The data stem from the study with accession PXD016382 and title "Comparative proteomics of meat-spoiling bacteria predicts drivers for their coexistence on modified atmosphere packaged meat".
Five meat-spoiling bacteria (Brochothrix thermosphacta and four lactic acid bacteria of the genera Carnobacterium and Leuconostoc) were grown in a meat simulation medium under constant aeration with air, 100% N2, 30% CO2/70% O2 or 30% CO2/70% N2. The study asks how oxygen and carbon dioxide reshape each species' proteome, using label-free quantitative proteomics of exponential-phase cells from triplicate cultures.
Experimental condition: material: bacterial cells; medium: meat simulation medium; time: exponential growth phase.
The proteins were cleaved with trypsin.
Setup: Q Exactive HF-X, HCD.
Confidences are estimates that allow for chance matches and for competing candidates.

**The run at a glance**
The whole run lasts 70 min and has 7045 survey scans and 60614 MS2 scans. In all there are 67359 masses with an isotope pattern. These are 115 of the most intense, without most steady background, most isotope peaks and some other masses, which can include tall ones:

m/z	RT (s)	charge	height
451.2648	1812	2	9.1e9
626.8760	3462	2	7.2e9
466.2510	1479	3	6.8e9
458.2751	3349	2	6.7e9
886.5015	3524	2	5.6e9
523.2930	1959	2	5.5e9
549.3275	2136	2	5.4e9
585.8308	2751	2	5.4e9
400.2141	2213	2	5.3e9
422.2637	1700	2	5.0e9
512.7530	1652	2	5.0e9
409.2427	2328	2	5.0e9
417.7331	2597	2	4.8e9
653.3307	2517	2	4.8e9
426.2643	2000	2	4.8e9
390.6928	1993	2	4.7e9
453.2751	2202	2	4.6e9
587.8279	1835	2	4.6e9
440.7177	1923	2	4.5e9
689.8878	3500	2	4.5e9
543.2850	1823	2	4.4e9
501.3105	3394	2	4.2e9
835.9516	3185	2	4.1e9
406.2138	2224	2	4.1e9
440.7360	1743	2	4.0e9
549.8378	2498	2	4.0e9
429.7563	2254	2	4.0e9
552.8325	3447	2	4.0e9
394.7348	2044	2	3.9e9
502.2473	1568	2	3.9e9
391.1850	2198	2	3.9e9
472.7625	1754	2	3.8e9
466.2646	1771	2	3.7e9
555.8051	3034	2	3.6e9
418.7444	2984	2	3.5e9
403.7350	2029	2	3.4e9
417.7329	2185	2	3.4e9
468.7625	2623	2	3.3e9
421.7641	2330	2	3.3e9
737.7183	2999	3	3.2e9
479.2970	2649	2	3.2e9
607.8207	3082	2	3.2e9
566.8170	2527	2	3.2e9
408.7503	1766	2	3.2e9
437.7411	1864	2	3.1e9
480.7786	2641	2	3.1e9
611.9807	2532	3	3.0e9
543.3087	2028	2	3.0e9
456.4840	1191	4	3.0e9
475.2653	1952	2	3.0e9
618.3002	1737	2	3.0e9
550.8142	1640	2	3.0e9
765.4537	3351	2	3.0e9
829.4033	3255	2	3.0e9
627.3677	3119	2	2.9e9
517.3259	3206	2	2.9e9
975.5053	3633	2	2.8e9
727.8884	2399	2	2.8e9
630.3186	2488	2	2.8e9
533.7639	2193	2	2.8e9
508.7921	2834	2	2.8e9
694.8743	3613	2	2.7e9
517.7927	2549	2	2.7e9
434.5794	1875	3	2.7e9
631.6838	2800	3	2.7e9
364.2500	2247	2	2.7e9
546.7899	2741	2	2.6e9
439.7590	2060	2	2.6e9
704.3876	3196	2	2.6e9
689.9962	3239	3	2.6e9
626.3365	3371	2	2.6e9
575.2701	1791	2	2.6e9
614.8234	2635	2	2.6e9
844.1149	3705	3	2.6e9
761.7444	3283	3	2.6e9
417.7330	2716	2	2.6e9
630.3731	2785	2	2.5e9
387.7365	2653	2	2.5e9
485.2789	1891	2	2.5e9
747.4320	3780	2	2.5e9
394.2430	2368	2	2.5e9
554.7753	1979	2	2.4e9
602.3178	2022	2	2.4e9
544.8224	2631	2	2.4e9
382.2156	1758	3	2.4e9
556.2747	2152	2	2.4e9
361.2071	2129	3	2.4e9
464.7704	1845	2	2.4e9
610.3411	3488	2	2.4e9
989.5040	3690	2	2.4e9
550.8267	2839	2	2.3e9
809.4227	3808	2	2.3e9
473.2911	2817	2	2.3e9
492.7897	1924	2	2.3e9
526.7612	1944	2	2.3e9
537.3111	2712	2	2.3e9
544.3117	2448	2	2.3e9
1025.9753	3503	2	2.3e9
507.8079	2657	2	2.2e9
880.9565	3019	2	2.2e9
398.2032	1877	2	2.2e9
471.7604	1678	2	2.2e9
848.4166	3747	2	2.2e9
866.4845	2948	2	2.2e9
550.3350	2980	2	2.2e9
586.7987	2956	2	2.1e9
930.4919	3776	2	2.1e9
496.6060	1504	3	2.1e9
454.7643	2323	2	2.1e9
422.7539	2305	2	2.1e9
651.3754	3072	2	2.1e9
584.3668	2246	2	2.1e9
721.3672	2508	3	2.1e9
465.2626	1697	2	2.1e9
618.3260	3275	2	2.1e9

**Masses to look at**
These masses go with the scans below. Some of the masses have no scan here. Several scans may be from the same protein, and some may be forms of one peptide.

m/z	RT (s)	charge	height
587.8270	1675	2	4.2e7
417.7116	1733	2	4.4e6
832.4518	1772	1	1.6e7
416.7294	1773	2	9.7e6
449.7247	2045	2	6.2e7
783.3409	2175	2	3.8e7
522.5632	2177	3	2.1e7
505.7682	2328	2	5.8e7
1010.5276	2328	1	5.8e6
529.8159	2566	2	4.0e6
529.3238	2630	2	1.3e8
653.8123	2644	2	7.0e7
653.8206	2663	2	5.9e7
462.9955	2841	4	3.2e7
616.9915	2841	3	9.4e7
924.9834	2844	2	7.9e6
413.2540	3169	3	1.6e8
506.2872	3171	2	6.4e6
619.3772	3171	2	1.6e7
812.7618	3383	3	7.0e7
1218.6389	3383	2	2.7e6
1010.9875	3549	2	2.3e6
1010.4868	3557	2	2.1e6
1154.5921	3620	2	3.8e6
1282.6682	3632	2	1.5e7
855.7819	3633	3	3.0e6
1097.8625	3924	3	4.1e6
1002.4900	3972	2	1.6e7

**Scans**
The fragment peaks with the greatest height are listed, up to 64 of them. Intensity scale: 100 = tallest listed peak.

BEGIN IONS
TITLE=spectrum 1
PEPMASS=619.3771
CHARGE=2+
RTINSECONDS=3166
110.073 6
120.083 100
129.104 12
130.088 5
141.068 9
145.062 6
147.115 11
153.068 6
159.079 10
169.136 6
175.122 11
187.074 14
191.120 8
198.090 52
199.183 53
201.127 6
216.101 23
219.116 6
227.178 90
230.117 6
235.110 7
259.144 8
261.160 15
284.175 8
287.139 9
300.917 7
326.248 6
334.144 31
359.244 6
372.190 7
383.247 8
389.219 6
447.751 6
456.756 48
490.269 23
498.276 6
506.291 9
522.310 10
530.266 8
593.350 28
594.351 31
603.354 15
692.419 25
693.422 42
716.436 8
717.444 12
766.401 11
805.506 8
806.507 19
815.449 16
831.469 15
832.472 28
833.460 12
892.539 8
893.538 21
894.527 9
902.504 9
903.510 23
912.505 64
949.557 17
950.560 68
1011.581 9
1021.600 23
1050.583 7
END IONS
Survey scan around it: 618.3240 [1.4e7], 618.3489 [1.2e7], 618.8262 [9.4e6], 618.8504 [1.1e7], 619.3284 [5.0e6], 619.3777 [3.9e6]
Peptide matches:
  LIVPGFIDVHK (99%)
Ion assignments: 147.115 (y1+ +K), 284.175 (y2+ +H), 383.247 (y3+ +V), 498.276 (y4+ +D), 815.449 (y7+ +GFI), 912.505 (y8+ +P), 456.756 (y8++), 1011.581 (y9+ +V), 506.291 (y9++), 227.178 (b2+ +LI), 326.248 (b3+ +V), 129.104 (y1-H2O+), 130.088 (y1-NH3+), 593.350 (y5-H2O+), 447.751 (y8-H2O++), 199.183 (a2+), 530.266 (PGFID internal), 110.073 (imm H), 120.083 (imm F)
Looks chimeric with: GSAAGSLVAYALR (2+, m/z 618.35): 145.062 (b2+), 175.122 (y1+), 216.101 (b3+), 287.139 (b4+), 359.244 (y3+), 522.310 (y4+), 692.419 (y6+), 805.506 (y7+), 892.539 (y8+), 949.557 (y9+)

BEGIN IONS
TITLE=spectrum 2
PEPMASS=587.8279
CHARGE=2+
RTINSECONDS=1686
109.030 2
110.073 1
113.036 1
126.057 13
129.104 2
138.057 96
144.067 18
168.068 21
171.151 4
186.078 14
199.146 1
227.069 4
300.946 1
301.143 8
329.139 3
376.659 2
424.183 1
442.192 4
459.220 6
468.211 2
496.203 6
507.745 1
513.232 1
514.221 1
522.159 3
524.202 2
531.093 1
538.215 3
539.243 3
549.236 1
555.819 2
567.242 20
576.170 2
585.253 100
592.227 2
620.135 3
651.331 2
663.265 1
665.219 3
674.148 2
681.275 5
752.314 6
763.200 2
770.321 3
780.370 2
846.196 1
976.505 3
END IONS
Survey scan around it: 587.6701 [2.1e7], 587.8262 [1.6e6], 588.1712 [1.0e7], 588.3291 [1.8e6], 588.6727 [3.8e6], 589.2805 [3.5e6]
Peptide matches:
  VVDATEAVKDK (60%)
Ion assignments: 976.505 (y9+), 199.146 (b2+ +VV), 129.104 (y1-H2O+), 171.151 (a2+)

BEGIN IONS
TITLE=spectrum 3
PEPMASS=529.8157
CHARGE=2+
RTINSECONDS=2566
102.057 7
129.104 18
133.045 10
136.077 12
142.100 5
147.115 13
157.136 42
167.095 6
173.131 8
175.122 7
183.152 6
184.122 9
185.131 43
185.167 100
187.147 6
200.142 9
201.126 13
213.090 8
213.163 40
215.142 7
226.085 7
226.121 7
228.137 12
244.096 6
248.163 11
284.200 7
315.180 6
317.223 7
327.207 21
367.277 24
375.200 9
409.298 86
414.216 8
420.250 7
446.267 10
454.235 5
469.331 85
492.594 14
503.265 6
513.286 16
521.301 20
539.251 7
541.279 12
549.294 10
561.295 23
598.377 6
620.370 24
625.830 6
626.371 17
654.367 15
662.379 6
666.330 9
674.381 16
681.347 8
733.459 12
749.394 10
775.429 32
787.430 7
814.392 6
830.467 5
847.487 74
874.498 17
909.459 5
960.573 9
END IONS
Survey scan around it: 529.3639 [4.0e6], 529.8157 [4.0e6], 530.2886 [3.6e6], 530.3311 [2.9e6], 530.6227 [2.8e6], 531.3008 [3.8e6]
Peptide matches:
  ALVTIN(deam)EVAK (99%)
Ion assignments: 147.115 (y1+ +K), 317.223 (y3+ +VA), 446.267 (y4+ +E), 561.295 (y5+ +N(deam)), 674.381 (y6+ +I), 775.429 (y7+ +T), 874.498 (y8+ +V), 185.131 (b2+ +AL), 284.200 (b3+ +V), 129.104 (y1-H2O+), 200.142 (y2-H2O+), 201.126 (y2-NH3+), 157.136 (a2+), 521.301 (parent-NH3++), 102.057 (imm E)

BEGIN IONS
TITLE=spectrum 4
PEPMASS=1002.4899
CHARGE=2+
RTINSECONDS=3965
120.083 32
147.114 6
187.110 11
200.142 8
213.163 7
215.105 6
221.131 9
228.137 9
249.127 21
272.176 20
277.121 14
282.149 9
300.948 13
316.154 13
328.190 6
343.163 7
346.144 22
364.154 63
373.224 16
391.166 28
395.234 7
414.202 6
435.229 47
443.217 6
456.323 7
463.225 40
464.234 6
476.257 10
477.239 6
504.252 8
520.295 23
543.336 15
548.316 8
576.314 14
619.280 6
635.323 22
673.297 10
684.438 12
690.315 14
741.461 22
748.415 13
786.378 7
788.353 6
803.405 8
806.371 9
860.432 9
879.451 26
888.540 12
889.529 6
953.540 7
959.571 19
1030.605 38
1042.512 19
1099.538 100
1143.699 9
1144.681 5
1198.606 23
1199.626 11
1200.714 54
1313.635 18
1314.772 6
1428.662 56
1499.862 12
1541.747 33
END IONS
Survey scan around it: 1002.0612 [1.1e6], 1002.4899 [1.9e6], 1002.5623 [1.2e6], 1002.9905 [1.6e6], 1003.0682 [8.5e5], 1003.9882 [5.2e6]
Peptide matches:
  FTDVIDDVGYMIDFTPR (99%)
Ion assignments: 272.176 (y2+ +PR), 373.224 (y3+ +T), 520.295 (y4+ +F), 635.323 (y5+ +D), 748.415 (y6+ +I), 879.451 (y7+ +M), 1042.512 (y8+ +Y), 1099.538 (y9+ +G), 1198.606 (y10+ +V), 1313.635 (y11+ +D), 1428.662 (y12+ +D), 1541.747 (y13+ +I), 249.127 (b2+ +FT), 364.154 (b3+ +D), 463.225 (b4+ +V), 576.314 (b5+ +I), 806.371 (b7+ +DD), 346.144 (b3-H2O+), 788.353 (b7-H2O+), 221.131 (a2+), 435.229 (a4+), 548.316 (a5+), 187.110 (DV-CO internal), 213.163 (VI internal), 215.105 (DV internal), 316.154 (TDV internal), 328.190 (DVI internal), 443.217 (DVID internal), 477.239 (IDFT internal), 120.083 (imm F)

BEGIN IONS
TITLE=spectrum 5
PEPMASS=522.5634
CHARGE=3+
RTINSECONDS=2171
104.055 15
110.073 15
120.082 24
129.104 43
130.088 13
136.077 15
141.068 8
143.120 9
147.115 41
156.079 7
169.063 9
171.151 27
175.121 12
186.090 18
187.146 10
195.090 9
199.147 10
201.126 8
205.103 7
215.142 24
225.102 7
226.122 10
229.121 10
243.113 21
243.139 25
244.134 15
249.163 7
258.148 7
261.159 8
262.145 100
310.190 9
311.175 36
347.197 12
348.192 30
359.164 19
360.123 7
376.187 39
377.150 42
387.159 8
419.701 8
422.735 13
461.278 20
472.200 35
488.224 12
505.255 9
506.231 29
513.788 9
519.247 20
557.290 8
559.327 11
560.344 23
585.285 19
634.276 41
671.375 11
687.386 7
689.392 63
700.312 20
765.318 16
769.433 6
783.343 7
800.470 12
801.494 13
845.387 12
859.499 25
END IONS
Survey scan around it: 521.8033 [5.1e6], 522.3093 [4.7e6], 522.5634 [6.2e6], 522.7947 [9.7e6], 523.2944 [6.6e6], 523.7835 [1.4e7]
Peptide matches:
  HGGYGLDTMDGDAEK (99%)
Ion assignments: 147.115 (y1+ +K), 347.197 (y3+ +AE), 519.247 (y5+ +GD), 634.276 (y6+ +D), 765.318 (y7+ +M), 195.090 (b2+ +HG), 472.200 (b5+ +GYG), 585.285 (b6+ +L), 700.312 (b7+ +D), 129.104 (y1-H2O+), 130.088 (y1-NH3+), 258.148 (y2-H2O+), 557.290 (a6+), 783.343 (parent++), 104.055 (imm M), 110.073 (imm H), 136.077 (imm Y)
Looks chimeric with: ANGIEVISNK (2+, m/z 522.79): 186.090 (b2+), 243.113 (b3+), 261.159 (y2+), 348.192 (y3+), 461.278 (y4+), 560.344 (y5+), 689.392 (y6+), 859.499 (y8+)

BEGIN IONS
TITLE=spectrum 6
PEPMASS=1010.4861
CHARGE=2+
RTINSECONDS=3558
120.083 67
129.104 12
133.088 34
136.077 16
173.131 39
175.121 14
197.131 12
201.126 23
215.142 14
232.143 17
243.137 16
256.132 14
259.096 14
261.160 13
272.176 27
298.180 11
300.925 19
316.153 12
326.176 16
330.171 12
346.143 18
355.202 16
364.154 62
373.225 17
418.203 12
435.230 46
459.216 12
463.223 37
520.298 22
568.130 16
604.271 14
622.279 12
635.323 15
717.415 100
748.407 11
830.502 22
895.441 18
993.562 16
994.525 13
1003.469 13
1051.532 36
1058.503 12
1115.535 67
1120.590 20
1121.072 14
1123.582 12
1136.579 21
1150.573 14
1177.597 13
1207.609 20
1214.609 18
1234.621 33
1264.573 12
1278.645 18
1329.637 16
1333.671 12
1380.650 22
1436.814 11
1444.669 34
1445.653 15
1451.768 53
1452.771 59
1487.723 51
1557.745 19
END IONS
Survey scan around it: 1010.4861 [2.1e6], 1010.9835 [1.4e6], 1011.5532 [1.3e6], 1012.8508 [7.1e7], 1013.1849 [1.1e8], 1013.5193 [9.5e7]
Compared with scan 4, this peptide measures about 15.99 Da heavier. The peaks in common include that scan's b3+, b4+, y2+, y3+, y4+, y5+ and y6+. Shifted by that mass: scan 4's y7+ to 895.441, y8+ to 1058.503, y9+ to 1115.535, y10+ to 1214.609, y11+ to 1329.637.
Peptide matches:
  FTDVIDDVGYM(ox)IDFTPR (99%)
Ion assignments: 175.121 (y1+ +R), 272.176 (y2+ +P), 373.225 (y3+ +T), 520.298 (y4+ +F), 635.323 (y5+ +D), 748.407 (y6+ +I), 895.441 (y7+ +M(ox)), 1058.503 (y8+ +Y), 1115.535 (y9+ +G), 1214.609 (y10+ +V), 1329.637 (y11+ +D), 1444.669 (y12+ +D), 1557.745 (y13+ +I), 364.154 (b3+ +FTD), 463.223 (b4+ +V), 1051.532 (y9-CH4SO+), 346.143 (b3-H2O+), 435.230 (a4+), 316.153 (TDV internal), 120.083 (imm F), 136.077 (imm Y)

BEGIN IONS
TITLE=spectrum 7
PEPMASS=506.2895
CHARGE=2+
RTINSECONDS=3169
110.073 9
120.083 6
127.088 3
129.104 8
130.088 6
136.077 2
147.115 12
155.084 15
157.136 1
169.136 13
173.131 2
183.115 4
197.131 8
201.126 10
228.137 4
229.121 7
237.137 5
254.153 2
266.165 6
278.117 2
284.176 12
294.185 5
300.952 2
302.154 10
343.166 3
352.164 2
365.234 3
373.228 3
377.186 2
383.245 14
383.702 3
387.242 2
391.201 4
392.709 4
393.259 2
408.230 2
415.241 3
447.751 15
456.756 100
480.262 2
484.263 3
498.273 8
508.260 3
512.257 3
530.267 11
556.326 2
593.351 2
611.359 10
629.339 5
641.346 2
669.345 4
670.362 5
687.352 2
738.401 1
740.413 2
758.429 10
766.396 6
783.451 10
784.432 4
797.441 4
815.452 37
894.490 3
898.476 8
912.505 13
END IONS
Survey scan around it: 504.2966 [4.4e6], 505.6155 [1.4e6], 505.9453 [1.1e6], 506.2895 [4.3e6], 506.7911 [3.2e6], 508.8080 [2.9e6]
Against scan 1, the neutral mass is about 226.18 Da lighter. The two peak together, so the shorter may have broken off the longer in the ion source. The peaks in common include that scan's y1+, y2+, y3+, y4+, y7+, y8+ and y8++.
Peptide matches:
  VPGFIDVHK (99%)
Ion assignments: 147.115 (y1+ +K), 284.176 (y2+ +H), 383.245 (y3+ +V), 498.273 (y4+ +D), 611.359 (y5+ +I), 758.429 (y6+ +F), 815.452 (y7+ +G), 408.230 (y7++), 912.505 (y8+ +P), 456.756 (y8++), 197.131 (b2+ +VP), 254.153 (b3+ +G), 629.339 (b6+ +FID), 129.104 (y1-H2O+), 130.088 (y1-NH3+), 266.165 (y2-H2O+), 365.234 (y3-H2O+), 480.262 (y4-H2O+), 593.351 (y5-H2O+), 740.413 (y6-H2O+), 797.441 (y7-H2O+), 894.490 (y8-H2O+), 447.751 (y8-H2O++), 169.136 (a2+), 127.088 (PG-CO internal), 155.084 (PG internal), 201.126 (ID-CO internal), 229.121 (ID internal), 237.137 (VH internal), 302.154 (PGF internal), 352.164 (DVH internal), 415.241 (PGFI internal), 530.267 (PGFID internal), 110.073 (imm H), 120.083 (imm F)

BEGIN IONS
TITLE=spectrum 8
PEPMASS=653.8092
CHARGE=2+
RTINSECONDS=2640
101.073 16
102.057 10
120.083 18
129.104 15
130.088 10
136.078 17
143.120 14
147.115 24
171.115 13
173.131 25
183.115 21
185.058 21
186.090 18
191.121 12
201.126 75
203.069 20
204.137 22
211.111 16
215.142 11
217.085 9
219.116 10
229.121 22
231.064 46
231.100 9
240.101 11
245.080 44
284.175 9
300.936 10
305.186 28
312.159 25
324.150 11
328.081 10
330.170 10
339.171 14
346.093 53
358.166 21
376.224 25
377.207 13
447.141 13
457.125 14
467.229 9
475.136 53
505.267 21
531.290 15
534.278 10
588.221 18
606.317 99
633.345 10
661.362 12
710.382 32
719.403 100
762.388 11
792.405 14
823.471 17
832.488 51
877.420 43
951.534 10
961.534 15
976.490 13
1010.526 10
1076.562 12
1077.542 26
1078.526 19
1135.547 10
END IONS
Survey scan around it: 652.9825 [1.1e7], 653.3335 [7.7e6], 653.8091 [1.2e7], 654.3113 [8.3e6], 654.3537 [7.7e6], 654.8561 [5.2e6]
Peptide matches:
  DDDELITEATGK (90%)
Ion assignments: 147.115 (y1+ +K), 204.137 (y2+ +G), 305.186 (y3+ +T), 376.224 (y4+ +A), 505.267 (y5+ +E), 606.317 (y6+ +T), 719.403 (y7+ +I), 832.488 (y8+ +L), 961.534 (y9+ +E), 1076.562 (y10+ +D), 231.064 (b2+ +DD), 346.093 (b3+ +D), 475.136 (b4+ +E), 588.221 (b5+ +L), 129.104 (y1-H2O+), 130.088 (y1-NH3+), 328.081 (b3-H2O+), 457.125 (b4-H2O+), 203.069 (a2+), 447.141 (a4+), 215.142 (IT internal), 217.085 (DE-CO internal), 231.100 (TE internal), 245.080 (DE internal), 358.166 (DEL internal), 102.057 (imm E)

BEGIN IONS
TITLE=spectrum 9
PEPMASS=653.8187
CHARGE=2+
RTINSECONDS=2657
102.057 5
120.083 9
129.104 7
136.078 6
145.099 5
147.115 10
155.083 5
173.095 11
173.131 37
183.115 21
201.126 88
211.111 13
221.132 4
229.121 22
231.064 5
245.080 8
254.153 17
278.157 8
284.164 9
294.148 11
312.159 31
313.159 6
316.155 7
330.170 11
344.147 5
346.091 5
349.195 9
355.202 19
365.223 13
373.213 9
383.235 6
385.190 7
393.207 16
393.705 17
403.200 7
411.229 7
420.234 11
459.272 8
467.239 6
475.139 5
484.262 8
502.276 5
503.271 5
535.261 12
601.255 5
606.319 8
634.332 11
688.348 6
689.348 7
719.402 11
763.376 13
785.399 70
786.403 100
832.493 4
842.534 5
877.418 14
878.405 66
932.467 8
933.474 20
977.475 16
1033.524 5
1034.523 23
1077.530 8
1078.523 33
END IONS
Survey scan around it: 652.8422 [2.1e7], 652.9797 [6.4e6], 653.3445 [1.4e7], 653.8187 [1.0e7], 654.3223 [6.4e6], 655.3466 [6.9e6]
Same precursor as scan 8 and at about the same time. Recurring here: scan 8's b2+, b3+, b4+, y1+, y6+, y7+ and y8+.
Peptide matches:
  DDDELITEATGK (90%)
Ion assignments: 147.115 (y1+ +K), 606.319 (y6+), 719.402 (y7+ +I), 832.493 (y8+ +L), 231.064 (b2+ +DD), 346.091 (b3+ +D), 475.139 (b4+ +E), 129.104 (y1-H2O+), 102.057 (imm E)

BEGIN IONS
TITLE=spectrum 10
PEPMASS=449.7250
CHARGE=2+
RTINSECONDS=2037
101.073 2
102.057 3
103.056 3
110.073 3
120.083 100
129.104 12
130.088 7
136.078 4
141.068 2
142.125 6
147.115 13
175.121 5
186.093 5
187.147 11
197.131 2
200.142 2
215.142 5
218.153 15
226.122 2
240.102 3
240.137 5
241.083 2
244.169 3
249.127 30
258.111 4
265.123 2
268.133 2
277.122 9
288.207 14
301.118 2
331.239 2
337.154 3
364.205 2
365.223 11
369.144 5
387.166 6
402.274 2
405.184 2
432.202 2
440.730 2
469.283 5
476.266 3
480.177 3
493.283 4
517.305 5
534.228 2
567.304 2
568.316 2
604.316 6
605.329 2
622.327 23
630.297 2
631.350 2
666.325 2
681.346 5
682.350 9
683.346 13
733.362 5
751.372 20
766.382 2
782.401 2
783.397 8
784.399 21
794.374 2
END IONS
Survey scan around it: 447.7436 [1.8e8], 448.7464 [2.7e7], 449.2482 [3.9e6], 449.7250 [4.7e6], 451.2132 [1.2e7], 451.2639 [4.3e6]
Peptide matches:
  FEEQFAK (99%)
Ion assignments: 147.115 (y1+ +K), 218.153 (y2+ +A), 365.223 (y3+ +F), 493.283 (y4+ +Q), 622.327 (y5+ +E), 751.372 (y6+ +E), 277.122 (b2+ +FE), 534.228 (b4+ +EQ), 129.104 (y1-H2O+), 130.088 (y1-NH3+), 200.142 (y2-H2O+), 604.316 (y5-H2O+), 733.362 (y6-H2O+), 249.127 (a2+), 240.102 (EQ-H2O internal), 258.111 (EQ internal), 405.184 (EQF internal), 101.073 (imm Q), 102.057 (imm E), 120.083 (imm F)

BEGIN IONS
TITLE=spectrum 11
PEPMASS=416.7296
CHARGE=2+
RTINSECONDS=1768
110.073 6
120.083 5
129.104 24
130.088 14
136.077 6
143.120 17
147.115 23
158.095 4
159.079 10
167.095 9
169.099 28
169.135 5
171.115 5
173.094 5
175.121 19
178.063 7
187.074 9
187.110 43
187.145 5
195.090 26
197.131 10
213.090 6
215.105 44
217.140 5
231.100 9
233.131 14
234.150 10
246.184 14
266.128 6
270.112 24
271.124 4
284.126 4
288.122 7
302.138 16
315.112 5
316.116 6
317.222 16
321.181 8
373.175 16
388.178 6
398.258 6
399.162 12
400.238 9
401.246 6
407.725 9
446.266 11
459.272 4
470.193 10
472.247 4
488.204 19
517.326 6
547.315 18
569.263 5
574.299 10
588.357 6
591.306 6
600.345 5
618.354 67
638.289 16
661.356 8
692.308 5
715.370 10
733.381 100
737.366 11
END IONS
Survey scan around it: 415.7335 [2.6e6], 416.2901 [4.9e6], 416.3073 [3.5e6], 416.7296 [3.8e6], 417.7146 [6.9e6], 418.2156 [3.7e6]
Peptide matches:
  VDATEAVK (99%)
Ion assignments: 147.115 (y1+ +K), 246.184 (y2+ +V), 317.222 (y3+ +A), 446.266 (y4+ +E), 547.315 (y5+ +T), 618.354 (y6+ +A), 733.381 (y7+ +D), 215.105 (b2+ +VD), 129.104 (y1-H2O+), 130.088 (y1-NH3+), 600.345 (y6-H2O+), 715.370 (y7-H2O+), 569.263 (b6-H2O+), 187.110 (a2+), 407.725 (parent-H2O++), 143.120 (AV-CO internal), 159.079 (DA-CO internal), 171.115 (AV internal), 173.094 (AT internal), 187.074 (DA internal), 213.090 (TE-H2O internal), 231.100 (TE internal), 270.112 (DAT-H2O internal), 284.126 (ATE-H2O internal), 288.122 (DAT internal), 302.138 (ATE internal), 373.175 (ATEA internal)

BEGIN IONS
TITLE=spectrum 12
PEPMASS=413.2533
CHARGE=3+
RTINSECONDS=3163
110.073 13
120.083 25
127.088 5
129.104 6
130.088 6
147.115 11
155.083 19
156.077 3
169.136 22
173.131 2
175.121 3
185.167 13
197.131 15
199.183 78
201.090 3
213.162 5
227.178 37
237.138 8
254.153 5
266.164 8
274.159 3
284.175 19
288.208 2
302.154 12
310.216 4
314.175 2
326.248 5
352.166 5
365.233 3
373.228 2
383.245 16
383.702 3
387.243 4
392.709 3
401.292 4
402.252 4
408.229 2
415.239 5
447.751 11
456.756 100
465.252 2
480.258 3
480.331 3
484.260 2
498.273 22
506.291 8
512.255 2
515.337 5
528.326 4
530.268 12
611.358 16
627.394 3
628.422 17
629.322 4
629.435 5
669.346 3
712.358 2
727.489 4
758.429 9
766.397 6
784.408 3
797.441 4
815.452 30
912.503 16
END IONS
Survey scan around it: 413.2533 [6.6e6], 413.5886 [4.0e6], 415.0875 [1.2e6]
The same neutral mass as scan 1, at another charge and at about the same time. Recurring here: scan 1's y1+, y2+, y3+, y4+, y7+, y8+, y8++ and y9++.
Peptide matches:
  LIVPGFIDVHK (99%)
Ion assignments: 147.115 (y1+ +K), 284.175 (y2+ +H), 383.245 (y3+ +V), 498.273 (y4+ +D), 611.358 (y5+ +I), 758.429 (y6+ +F), 815.452 (y7+ +G), 408.229 (y7++), 912.503 (y8+ +P), 456.756 (y8++), 506.291 (y9++ +V), 227.178 (b2+ +LI), 326.248 (b3+ +V), 627.394 (b6+ +PGF), 129.104 (y1-H2O+), 130.088 (y1-NH3+), 266.164 (y2-H2O+), 365.233 (y3-H2O+), 480.258 (y4-H2O+), 797.441 (y7-H2O+), 447.751 (y8-H2O++), 199.183 (a2+), 127.088 (PG-CO internal), 155.083 (PG internal), 169.136 (VP-CO internal), 185.167 (IV-CO internal), 197.131 (VP internal), 213.162 (IV internal), 237.138 (VH internal), 254.153 (VPG internal), 302.154 (PGF internal), 310.216 (IVP internal), 352.166 (DVH internal), 415.239 (PGFI internal), 465.252 (IDVH internal), 530.268 (PGFID internal), 110.073 (imm H), 120.083 (imm F)

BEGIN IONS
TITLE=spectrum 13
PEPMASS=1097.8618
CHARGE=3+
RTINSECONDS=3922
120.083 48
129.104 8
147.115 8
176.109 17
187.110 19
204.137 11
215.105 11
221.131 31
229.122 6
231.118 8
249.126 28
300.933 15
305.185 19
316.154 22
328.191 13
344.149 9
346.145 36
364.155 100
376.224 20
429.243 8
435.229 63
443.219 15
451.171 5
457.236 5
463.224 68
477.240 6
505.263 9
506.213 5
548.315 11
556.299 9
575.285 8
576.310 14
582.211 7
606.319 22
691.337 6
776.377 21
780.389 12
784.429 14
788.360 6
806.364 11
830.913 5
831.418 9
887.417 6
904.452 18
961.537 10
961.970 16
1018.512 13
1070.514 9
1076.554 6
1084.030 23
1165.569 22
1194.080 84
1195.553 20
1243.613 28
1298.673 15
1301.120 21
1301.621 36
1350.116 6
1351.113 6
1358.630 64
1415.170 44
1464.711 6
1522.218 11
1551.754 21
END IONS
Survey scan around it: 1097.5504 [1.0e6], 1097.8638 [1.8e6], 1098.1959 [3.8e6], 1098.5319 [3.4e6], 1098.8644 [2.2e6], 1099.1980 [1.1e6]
Compared with scan 4, this peptide measures about 1287.60 Da heavier. Shared peaks include that scan's b2+, b3+, b4+, b5+ and b7+.
Peptide matches:
  FTDVIDDVGYMIDFTPRDDDELITEATGK (99%)
Ion assignments: 147.115 (y1+ +K), 204.137 (y2+ +G), 305.185 (y3+ +T), 376.224 (y4+ +A), 505.263 (y5+ +E), 606.319 (y6+ +T), 961.537 (y9+ +ELI), 1076.554 (y10+ +D), 780.389 (y14++), 830.913 (y15++ +T), 904.452 (y16++ +F), 961.970 (y17++ +D), 1018.512 (y18++ +I), 1084.030 (y19++ +M), 1165.569 (y20++ +Y), 1194.080 (y21++ +G), 1243.613 (y22++ +V), 1301.120 (y23++ +D), 1358.630 (y24++ +D), 1415.170 (y25++ +I), 1464.711 (y26++ +V), 1522.218 (y27++ +D), 249.126 (b2+ +FT), 364.155 (b3+ +D), 463.224 (b4+ +V), 576.310 (b5+ +I), 691.337 (b6+ +D), 806.364 (b7+ +D), 129.104 (y1-H2O+), 187.110 (y2-NH3+), 1350.116 (y24-NH3++), 231.118 (b2-H2O+), 346.145 (b3-H2O+), 788.360 (b7-H2O+), 887.417 (b8-H2O+), 221.131 (a2+), 435.229 (a4+), 548.315 (a5+), 215.105 (DV internal), 229.122 (ID internal), 316.154 (TDV internal), 328.191 (DVI internal), 344.149 (IDD internal), 429.243 (TDVI internal), 443.219 (DVID internal), 477.240 (IDFT internal), 120.083 (imm F), 831.418 (y15++ isotope), 1301.621 (y23++ isotope)

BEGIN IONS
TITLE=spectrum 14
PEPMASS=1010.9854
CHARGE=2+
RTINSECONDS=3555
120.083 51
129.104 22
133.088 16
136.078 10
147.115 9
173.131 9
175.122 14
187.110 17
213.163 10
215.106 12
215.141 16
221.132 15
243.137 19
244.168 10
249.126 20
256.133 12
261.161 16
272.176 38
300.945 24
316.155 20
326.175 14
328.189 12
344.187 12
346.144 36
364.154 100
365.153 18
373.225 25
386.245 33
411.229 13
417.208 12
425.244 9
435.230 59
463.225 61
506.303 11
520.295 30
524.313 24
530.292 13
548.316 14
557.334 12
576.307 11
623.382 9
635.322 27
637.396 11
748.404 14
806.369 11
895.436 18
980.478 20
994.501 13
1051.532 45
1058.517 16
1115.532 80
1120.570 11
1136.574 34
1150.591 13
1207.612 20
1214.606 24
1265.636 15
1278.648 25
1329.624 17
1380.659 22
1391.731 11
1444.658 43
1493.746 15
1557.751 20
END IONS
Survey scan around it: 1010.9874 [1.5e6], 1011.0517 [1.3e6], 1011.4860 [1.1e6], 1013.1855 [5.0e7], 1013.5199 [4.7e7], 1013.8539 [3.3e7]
Peptide matches:
  FTDVIDDVGYM(ox)IDFTPR at M+1 (99%)
Ion assignments: 175.122 (y1+ +R), 272.176 (y2+ +P), 373.225 (y3+ +T), 520.295 (y4+ +F), 635.322 (y5+ +D), 748.404 (y6+ +I), 895.436 (y7+ +M(ox)), 1058.517 (y8+ +Y), 1115.532 (y9+ +G), 1214.606 (y10+ +V), 1329.624 (y11+ +D), 1444.658 (y12+ +D), 1557.751 (y13+ +I), 249.126 (b2+ +FT), 364.154 (b3+ +D), 463.225 (b4+ +V), 576.307 (b5+ +I), 806.369 (b7+ +DD), 1051.532 (y9-CH4SO+), 1265.636 (y11-CH4SO+), 1380.659 (y12-CH4SO+), 1493.746 (y13-CH4SO+), 346.144 (b3-H2O+), 221.132 (a2+), 435.230 (a4+), 548.316 (a5+), 187.110 (DV-CO internal), 213.163 (VI internal), 215.106 (DV internal), 316.155 (TDV internal), 328.189 (DVI internal), 120.083 (imm F), 136.078 (imm Y)

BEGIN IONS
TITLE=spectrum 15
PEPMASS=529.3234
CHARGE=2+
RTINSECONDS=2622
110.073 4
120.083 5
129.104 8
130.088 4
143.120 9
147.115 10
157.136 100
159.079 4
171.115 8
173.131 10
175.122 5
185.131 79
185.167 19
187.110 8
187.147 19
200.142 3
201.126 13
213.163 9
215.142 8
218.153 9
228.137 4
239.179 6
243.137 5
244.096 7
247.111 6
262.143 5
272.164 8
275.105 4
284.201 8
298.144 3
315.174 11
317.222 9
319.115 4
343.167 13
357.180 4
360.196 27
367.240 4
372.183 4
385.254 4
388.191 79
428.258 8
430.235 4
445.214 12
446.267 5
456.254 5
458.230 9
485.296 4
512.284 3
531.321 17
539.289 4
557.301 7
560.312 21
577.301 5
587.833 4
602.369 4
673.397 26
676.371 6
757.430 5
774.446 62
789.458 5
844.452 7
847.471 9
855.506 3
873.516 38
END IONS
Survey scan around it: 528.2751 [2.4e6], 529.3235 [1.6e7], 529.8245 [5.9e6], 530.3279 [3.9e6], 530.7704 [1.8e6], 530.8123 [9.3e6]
Relative to scan 3, the neutral mass is about 0.98 Da lighter. Shared peaks include that scan's b2+, b3+, y1+, y3+ and y4+. Moved by the same mass: that scan's y5+ to 560.312, y6+ to 673.397, y7+ to 774.446, y8+ to 873.516.
Peptide matches:
  ALVTINEVAK (99%)
Ion assignments: 147.115 (y1+ +K), 218.153 (y2+ +A), 317.222 (y3+ +V), 446.267 (y4+ +E), 560.312 (y5+ +N), 673.397 (y6+ +I), 774.446 (y7+ +T), 873.516 (y8+ +V), 185.131 (b2+ +AL), 284.201 (b3+ +V), 385.254 (b4+ +T), 129.104 (y1-H2O+), 130.088 (y1-NH3+), 200.142 (y2-H2O+), 201.126 (y2-NH3+), 428.258 (y4-H2O+), 855.506 (y8-H2O+), 485.296 (y9-NH3++), 367.240 (b4-H2O+), 157.136 (a2+), 143.120 (VA-CO internal), 171.115 (VA internal), 185.167 (LV-CO internal), 187.147 (TI-CO internal), 213.163 (LV internal), 215.142 (TI internal), 228.137 (IN internal), 244.096 (NE internal), 343.167 (NEV internal), 357.180 (INE internal), 456.254 (INEV internal), 458.230 (TINE internal)

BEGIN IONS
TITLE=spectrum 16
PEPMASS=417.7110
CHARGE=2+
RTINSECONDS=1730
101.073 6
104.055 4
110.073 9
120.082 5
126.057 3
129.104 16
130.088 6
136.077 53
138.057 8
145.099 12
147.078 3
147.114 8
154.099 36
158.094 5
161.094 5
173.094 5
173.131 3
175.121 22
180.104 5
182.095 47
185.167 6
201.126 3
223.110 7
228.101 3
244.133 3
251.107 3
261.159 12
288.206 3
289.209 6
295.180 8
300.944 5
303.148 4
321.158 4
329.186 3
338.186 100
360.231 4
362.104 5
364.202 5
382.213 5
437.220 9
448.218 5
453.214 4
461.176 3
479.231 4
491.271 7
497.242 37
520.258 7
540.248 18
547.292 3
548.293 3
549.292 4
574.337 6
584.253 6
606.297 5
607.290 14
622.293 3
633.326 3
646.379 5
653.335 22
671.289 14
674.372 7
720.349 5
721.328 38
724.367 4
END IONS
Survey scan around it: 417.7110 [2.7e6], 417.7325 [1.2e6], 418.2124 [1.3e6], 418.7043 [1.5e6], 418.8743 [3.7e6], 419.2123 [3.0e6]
Peptide matches:
  LN(deam)DMVNK (90%)
Ion assignments: 147.114 (y1+ +K), 261.159 (y2+ +N), 360.231 (y3+ +V), 491.271 (y4+ +M), 606.297 (y5+ +D), 721.328 (y6+ +N(deam)), 129.104 (y1-H2O+), 130.088 (y1-NH3+), 244.133 (y2-NH3+), 201.126 (a2+), 104.055 (imm M)

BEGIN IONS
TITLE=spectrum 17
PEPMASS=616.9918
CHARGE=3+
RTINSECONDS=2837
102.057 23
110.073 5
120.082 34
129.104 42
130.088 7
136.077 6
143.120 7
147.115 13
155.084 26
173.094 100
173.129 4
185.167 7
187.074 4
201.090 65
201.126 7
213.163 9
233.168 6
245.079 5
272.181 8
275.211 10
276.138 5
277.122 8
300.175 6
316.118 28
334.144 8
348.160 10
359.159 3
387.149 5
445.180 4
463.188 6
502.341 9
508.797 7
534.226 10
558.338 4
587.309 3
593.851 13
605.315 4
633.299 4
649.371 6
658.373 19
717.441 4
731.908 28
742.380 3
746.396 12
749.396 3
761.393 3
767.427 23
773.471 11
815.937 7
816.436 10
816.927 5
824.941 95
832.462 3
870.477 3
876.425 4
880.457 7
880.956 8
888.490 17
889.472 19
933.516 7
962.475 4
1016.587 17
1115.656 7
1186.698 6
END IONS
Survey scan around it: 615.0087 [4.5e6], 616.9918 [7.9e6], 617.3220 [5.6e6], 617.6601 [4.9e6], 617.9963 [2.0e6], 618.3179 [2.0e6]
Peptide matches:
  AEDAFEAVKDGVDNLKK (99%)
Ion assignments: 147.115 (y1+ +K), 275.211 (y2+ +K), 502.341 (y4+ +NL), 888.490 (y8+), 1016.587 (y9+ +K), 508.797 (y9++), 1115.656 (y10+ +V), 1186.698 (y11+ +A), 593.851 (y11++), 658.373 (y12++ +E), 731.908 (y13++ +F), 767.427 (y14++ +A), 824.941 (y15++ +D), 889.472 (y16++ +E), 201.090 (b2+ +AE), 316.118 (b3+ +D), 534.226 (b5+ +AF), 129.104 (y1-H2O+), 130.088 (y1-NH3+), 870.477 (y8-H2O+), 649.371 (y12-H2O++), 815.937 (y15-H2O++), 880.457 (y16-H2O++), 880.956 (y16-NH3++), 173.094 (a2+), 187.074 (DA internal), 245.079 (ED internal), 277.122 (FE internal), 334.144 (DAF internal), 348.160 (AFE internal), 463.188 (EDAF internal), 102.057 (imm E), 120.082 (imm F), 816.436 (y15-H2O++ isotope)

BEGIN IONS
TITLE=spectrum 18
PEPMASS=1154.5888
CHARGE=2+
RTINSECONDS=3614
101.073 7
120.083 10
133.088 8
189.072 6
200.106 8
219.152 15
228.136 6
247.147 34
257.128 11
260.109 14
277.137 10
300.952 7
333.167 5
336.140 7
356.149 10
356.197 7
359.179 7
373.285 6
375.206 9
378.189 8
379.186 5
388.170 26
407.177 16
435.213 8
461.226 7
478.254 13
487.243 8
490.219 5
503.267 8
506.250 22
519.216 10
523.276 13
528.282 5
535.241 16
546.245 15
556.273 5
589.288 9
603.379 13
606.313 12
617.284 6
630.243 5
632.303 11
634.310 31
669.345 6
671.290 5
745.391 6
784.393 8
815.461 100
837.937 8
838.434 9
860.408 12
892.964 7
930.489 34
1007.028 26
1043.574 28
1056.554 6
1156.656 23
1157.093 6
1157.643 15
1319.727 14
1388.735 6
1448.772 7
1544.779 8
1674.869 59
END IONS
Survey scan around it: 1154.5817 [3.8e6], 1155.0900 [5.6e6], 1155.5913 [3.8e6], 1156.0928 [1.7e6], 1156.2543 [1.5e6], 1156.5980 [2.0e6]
Peptide matches:
  VFMGAQPEEYIIDPDTELLK (99%)
Ion assignments: 373.285 (y3+ +LLK), 603.379 (y5+ +TE), 815.461 (y7+ +PD), 930.489 (y8+ +D), 1043.574 (y9+ +I), 1156.656 (y10+ +I), 1319.727 (y11+ +Y), 1448.772 (y12+ +E), 1674.869 (y14+ +PE), 837.937 (y14++), 247.147 (b2+ +VF), 378.189 (b3+ +M), 435.213 (b4+ +G), 506.250 (b5+ +A), 634.310 (b6+ +Q), 860.408 (b8+ +PE), 892.964 (y15-H2O++), 617.284 (b6-NH3+), 219.152 (a2+), 478.254 (a5+), 606.313 (a6+), 189.072 (MG internal), 200.106 (AQ internal), 257.128 (GAQ internal), 260.109 (MGA internal), 336.140 (FMG internal), 356.149 (PEE internal), 388.170 (MGAQ internal), 407.177 (FMGA internal), 519.216 (PEEY internal), 632.303 (PEEYI internal), 745.391 (PEEYII internal), 101.073 (imm Q), 120.083 (imm F), 838.434 (y14++ isotope)

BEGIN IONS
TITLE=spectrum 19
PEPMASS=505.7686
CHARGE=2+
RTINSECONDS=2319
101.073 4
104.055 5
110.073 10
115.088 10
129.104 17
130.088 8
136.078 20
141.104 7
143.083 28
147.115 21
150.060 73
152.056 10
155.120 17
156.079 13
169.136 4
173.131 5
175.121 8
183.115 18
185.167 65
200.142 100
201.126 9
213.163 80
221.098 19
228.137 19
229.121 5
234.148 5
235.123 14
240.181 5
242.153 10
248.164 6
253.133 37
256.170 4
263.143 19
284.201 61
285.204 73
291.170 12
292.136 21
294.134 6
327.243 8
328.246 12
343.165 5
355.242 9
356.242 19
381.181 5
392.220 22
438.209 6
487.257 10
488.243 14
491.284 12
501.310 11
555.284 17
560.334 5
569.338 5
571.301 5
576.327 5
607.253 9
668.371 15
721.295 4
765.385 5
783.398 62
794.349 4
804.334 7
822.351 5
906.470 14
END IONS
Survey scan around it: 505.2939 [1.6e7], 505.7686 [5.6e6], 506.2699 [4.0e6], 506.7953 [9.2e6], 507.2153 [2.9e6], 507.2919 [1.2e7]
Peptide matches:
  NIDLYTGSK (99%)
Ion assignments: 147.115 (y1+ +K), 234.148 (y2+ +S), 291.170 (y3+ +G), 392.220 (y4+ +T), 555.284 (y5+ +Y), 668.371 (y6+ +L), 783.398 (y7+ +D), 228.137 (b2+ +NI), 343.165 (b3+ +D), 129.104 (y1-H2O+), 130.088 (y1-NH3+), 765.385 (y7-H2O+), 200.142 (a2+), 136.078 (imm Y)

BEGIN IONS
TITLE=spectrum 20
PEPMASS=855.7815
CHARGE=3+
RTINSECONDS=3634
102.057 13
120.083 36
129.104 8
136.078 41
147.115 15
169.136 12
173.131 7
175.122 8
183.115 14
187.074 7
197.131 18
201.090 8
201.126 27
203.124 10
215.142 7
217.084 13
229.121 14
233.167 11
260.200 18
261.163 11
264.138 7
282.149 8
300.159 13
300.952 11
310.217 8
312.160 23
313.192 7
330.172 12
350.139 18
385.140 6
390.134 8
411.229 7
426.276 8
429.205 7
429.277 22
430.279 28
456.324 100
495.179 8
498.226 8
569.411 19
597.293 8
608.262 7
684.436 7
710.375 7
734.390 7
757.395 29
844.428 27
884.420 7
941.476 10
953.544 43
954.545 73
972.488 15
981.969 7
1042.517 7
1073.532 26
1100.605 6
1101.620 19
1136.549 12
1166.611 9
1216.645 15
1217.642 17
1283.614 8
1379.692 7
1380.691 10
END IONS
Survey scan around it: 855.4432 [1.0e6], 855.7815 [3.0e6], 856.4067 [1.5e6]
Peptide matches:
  MVTEGITSLFPTTITQSPENIER at M+1 (60%)
Ion assignments: 175.122 (y1+ +R), 757.395 (y6+), 844.428 (y7+ +S), 972.488 (y8+ +Q), 1073.532 (y9+ +T), 734.390 (y13-H2O++), 203.124 (a2+), 102.057 (imm E), 120.083 (imm F)

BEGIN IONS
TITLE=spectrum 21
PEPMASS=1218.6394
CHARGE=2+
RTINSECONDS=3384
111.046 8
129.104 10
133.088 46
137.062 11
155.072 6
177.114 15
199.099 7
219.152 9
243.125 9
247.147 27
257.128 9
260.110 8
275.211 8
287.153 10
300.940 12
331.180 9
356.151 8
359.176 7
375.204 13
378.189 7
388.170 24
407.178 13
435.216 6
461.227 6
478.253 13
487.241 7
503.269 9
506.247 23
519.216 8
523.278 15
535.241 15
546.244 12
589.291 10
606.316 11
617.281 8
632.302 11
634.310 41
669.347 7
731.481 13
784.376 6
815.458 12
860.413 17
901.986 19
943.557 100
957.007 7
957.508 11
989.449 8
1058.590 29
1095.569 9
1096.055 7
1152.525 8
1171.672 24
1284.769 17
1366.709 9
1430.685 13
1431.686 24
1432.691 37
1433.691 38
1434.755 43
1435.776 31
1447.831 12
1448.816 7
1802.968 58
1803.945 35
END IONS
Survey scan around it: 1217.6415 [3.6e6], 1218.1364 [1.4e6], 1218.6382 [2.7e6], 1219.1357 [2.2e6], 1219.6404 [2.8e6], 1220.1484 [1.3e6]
Against scan 18, this peptide measures about 128.10 Da heavier. Recurring here: scan 18's b2+, b3+, b4+, b5+, b6+ and b8+. Shifted by that mass: scan 18's y5+ to 731.481 (y6+ here), y7+ to 943.557 (y8+ here), y8+ to 1058.590 (y9+ here), y9+ to 1171.672 (y10+ here), y10+ to 1284.769 (y11+ here).
Peptide matches:
  VFMGAQPEEYIIDPDTELLKK (99%)
Ion assignments: 275.211 (y2+ +KK), 731.481 (y6+), 943.557 (y8+ +PD), 1058.590 (y9+ +D), 1171.672 (y10+ +I), 1284.769 (y11+ +I), 1447.831 (y12+ +Y), 1802.968 (y15+ +PEE), 901.986 (y15++), 1095.569 (y19++), 247.147 (b2+ +VF), 378.189 (b3+ +M), 435.216 (b4+ +G), 506.247 (b5+ +A), 634.310 (b6+ +Q), 860.413 (b8+ +PE), 989.449 (b9+ +E), 1152.525 (b10+ +Y), 129.104 (y1-H2O+), 957.007 (y16-H2O++), 957.508 (y16-NH3++), 617.281 (b6-NH3+), 219.152 (a2+), 478.253 (a5+), 606.316 (a6+), 257.128 (GAQ internal), 260.110 (MGA internal), 356.151 (PEE internal), 388.170 (MGAQ internal), 407.178 (FMGA internal), 519.216 (PEEY internal), 632.302 (PEEYI internal)

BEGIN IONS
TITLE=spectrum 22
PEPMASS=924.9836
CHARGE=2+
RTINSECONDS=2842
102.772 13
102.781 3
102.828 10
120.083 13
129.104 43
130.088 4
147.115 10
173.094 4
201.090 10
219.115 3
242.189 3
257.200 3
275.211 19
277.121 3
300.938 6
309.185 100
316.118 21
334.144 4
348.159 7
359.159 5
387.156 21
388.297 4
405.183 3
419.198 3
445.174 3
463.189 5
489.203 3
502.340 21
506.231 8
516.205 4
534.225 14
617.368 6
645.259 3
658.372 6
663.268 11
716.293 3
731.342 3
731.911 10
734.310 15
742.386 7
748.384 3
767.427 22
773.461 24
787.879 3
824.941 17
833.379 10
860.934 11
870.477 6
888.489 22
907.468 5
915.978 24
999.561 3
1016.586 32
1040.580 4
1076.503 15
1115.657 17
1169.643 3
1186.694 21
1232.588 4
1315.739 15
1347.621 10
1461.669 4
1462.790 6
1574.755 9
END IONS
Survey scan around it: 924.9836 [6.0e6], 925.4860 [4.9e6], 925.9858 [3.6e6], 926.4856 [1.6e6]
Same neutral mass as scan 17, in a different charge state and at about the same time. Recurring here: scan 17's y8+, y9+, y10+, y11+, y12++, y13++, y14++ and y15++.
Peptide matches:
  AEDAFEAVKDGVDNLKK (99%)
Ion assignments: 147.115 (y1+ +K), 275.211 (y2+ +K), 388.297 (y3+ +L), 502.340 (y4+ +N), 617.368 (y5+ +D), 773.461 (y7+ +GV), 888.489 (y8+ +D), 1016.586 (y9+ +K), 1115.657 (y10+ +V), 1186.694 (y11+ +A), 1315.739 (y12+ +E), 658.372 (y12++), 731.911 (y13++ +F), 767.427 (y14++ +A), 824.941 (y15++ +D), 201.090 (b2+ +AE), 316.118 (b3+ +D), 387.156 (b4+ +A), 534.225 (b5+ +F), 663.268 (b6+ +E), 734.310 (b7+ +A), 833.379 (b8+ +V), 1076.503 (b10+ +KD), 1232.588 (b12+ +GV), 1347.621 (b13+ +D), 1461.669 (b14+ +N), 731.342 (b14++), 1574.755 (b15+ +L), 787.879 (b15++), 129.104 (y1-H2O+), 130.088 (y1-NH3+), 257.200 (y2-H2O+), 870.477 (y8-H2O+), 999.561 (y9-NH3+), 645.259 (b6-H2O+), 716.293 (b7-H2O+), 173.094 (a2+), 359.159 (a4+), 506.231 (a5+), 915.978 (parent-H2O++), 219.115 (AF internal), 242.189 (LK internal), 277.121 (FE internal), 334.144 (DAF internal), 348.159 (AFE internal), 419.198 (AFEA internal), 463.189 (EDAF internal), 120.083 (imm F)

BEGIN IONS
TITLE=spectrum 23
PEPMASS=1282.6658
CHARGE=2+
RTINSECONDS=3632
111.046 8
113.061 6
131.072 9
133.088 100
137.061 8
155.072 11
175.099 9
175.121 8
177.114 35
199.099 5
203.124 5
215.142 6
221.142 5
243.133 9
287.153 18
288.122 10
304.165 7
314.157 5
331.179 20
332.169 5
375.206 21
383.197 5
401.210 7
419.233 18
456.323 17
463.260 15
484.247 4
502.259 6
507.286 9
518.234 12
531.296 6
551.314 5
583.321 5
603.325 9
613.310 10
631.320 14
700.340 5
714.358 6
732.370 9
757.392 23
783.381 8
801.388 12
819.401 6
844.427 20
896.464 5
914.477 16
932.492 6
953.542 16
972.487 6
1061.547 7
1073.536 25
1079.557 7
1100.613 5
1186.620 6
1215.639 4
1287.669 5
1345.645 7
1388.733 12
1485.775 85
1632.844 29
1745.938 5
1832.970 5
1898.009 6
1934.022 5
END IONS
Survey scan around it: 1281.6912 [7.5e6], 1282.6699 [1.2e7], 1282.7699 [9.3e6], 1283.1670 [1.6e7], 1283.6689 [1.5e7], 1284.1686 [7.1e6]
Peptide matches:
  MVTEGITSLFPTTITQSPENIER (99%)
Ion assignments: 175.121 (y1+ +R), 304.165 (y2+ +E), 531.296 (y4+ +NI), 757.392 (y6+ +PE), 844.427 (y7+ +S), 972.487 (y8+ +Q), 1073.536 (y9+ +T), 1186.620 (y10+ +I), 1287.669 (y11+ +T), 1485.775 (y13+ +PT), 1632.844 (y14+ +F), 1745.938 (y15+ +L), 1832.970 (y16+ +S), 1934.022 (y17+ +T), 332.169 (b3+ +MVT), 518.234 (b5+ +EG), 631.320 (b6+ +I), 732.370 (b7+ +T), 819.401 (b8+ +S), 932.492 (b9+ +L), 1079.557 (b10+ +F), 314.157 (b3-H2O+), 613.310 (b6-H2O+), 714.358 (b7-H2O+), 801.388 (b8-H2O+), 914.477 (b9-H2O+), 1061.547 (b10-H2O+), 203.124 (a2+), 603.325 (a6+), 215.142 (IT internal), 288.122 (TEG internal), 401.210 (TEGI internal)

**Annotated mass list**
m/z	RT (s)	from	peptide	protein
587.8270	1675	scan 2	VVDATEAVKDK (uncertain)	CsbD family protein (A0A9Q3SYP7), if the peptide is right
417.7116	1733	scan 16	LN(deam)DMVNK	N-acetylglucosamine-6-phosphate deacetylase (A0ABM9V7J8)
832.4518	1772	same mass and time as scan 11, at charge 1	VDATEAVK	CsbD family protein (A0A9Q3SYP7)
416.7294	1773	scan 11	VDATEAVK	CsbD family protein (A0A9Q3SYP7)
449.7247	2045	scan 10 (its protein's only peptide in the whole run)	FEEQFAK	Flavodoxin domain-containing protein (A0A9Q3SWP5) (rests on one peptide)
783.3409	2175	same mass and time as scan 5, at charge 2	HGGYGLDTMDGDAEK	N-acetylglucosamine-6-phosphate deacetylase (A0ABM9V7J8)
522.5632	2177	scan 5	HGGYGLDTMDGDAEK	N-acetylglucosamine-6-phosphate deacetylase (A0ABM9V7J8)
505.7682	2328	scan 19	NIDLYTGSK	N-acetylglucosamine-6-phosphate deacetylase (A0ABM9V7J8)
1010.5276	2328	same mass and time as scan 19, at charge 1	NIDLYTGSK	N-acetylglucosamine-6-phosphate deacetylase (A0ABM9V7J8)
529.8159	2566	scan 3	ALVTIN(deam)EVAK	N-acetylglucosamine-6-phosphate deacetylase (A0ABM9V7J8)
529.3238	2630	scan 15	ALVTINEVAK	N-acetylglucosamine-6-phosphate deacetylase (A0ABM9V7J8)
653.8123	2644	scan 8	DDDELITEATGK	N-acetylglucosamine-6-phosphate deacetylase (A0ABM9V7J8)
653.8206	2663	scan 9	DDDELITEATGK	N-acetylglucosamine-6-phosphate deacetylase (A0ABM9V7J8)
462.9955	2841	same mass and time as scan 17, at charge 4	AEDAFEAVKDGVDNLKK	CsbD family protein (A0A9Q3SYP7)
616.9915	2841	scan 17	AEDAFEAVKDGVDNLKK	CsbD family protein (A0A9Q3SYP7)
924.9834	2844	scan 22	AEDAFEAVKDGVDNLKK	CsbD family protein (A0A9Q3SYP7)
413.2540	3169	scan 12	LIVPGFIDVHK	N-acetylglucosamine-6-phosphate deacetylase (A0ABM9V7J8)
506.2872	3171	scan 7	VPGFIDVHK	N-acetylglucosamine-6-phosphate deacetylase (A0ABM9V7J8)
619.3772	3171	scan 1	LIVPGFIDVHK	N-acetylglucosamine-6-phosphate deacetylase (A0ABM9V7J8)
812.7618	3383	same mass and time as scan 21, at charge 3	VFMGAQPEEYIIDPDTELLKK	N-acetylglucosamine-6-phosphate deacetylase (A0ABM9V7J8)
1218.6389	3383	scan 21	VFMGAQPEEYIIDPDTELLKK	N-acetylglucosamine-6-phosphate deacetylase (A0ABM9V7J8)
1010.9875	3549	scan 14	FTDVIDDVGYM(ox)IDFTPR at M+1	N-acetylglucosamine-6-phosphate deacetylase (A0ABM9V7J8)
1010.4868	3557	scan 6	FTDVIDDVGYM(ox)IDFTPR	N-acetylglucosamine-6-phosphate deacetylase (A0ABM9V7J8)
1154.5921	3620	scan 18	VFMGAQPEEYIIDPDTELLK	N-acetylglucosamine-6-phosphate deacetylase (A0ABM9V7J8)
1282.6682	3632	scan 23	MVTEGITSLFPTTITQSPENIER	N-acetylglucosamine-6-phosphate deacetylase (A0ABM9V7J8)
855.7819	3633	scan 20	MVTEGITSLFPTTITQSPENIER at M+1 (uncertain)	N-acetylglucosamine-6-phosphate deacetylase (A0ABM9V7J8), if the peptide is right
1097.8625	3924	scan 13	FTDVIDDVGYMIDFTPRDDDELITEATGK	N-acetylglucosamine-6-phosphate deacetylase (A0ABM9V7J8)
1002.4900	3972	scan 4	FTDVIDDVGYMIDFTPR	N-acetylglucosamine-6-phosphate deacetylase (A0ABM9V7J8)

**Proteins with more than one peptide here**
- Scans 1, 3, 4, 5, 6, 7, 8, 9, 12, 13, 14, 15, 16, 18, 19, 21 and 23: 12 peptides of N-acetylglucosamine-6-phosphate deacetylase (C122C_1407, A0ABM9V7J8). These scans cover residues 14-22, 31-125 and 143-163 of its 388 residues. Scan 20 may belong here too.
- Scans 11, 17 and 22: 2 peptides of CsbD family protein (C122C_0589, A0A9Q3SYP7). These scans cover residues 49-56 and 59-75 of its 75 residues. Scan 2 may belong here too.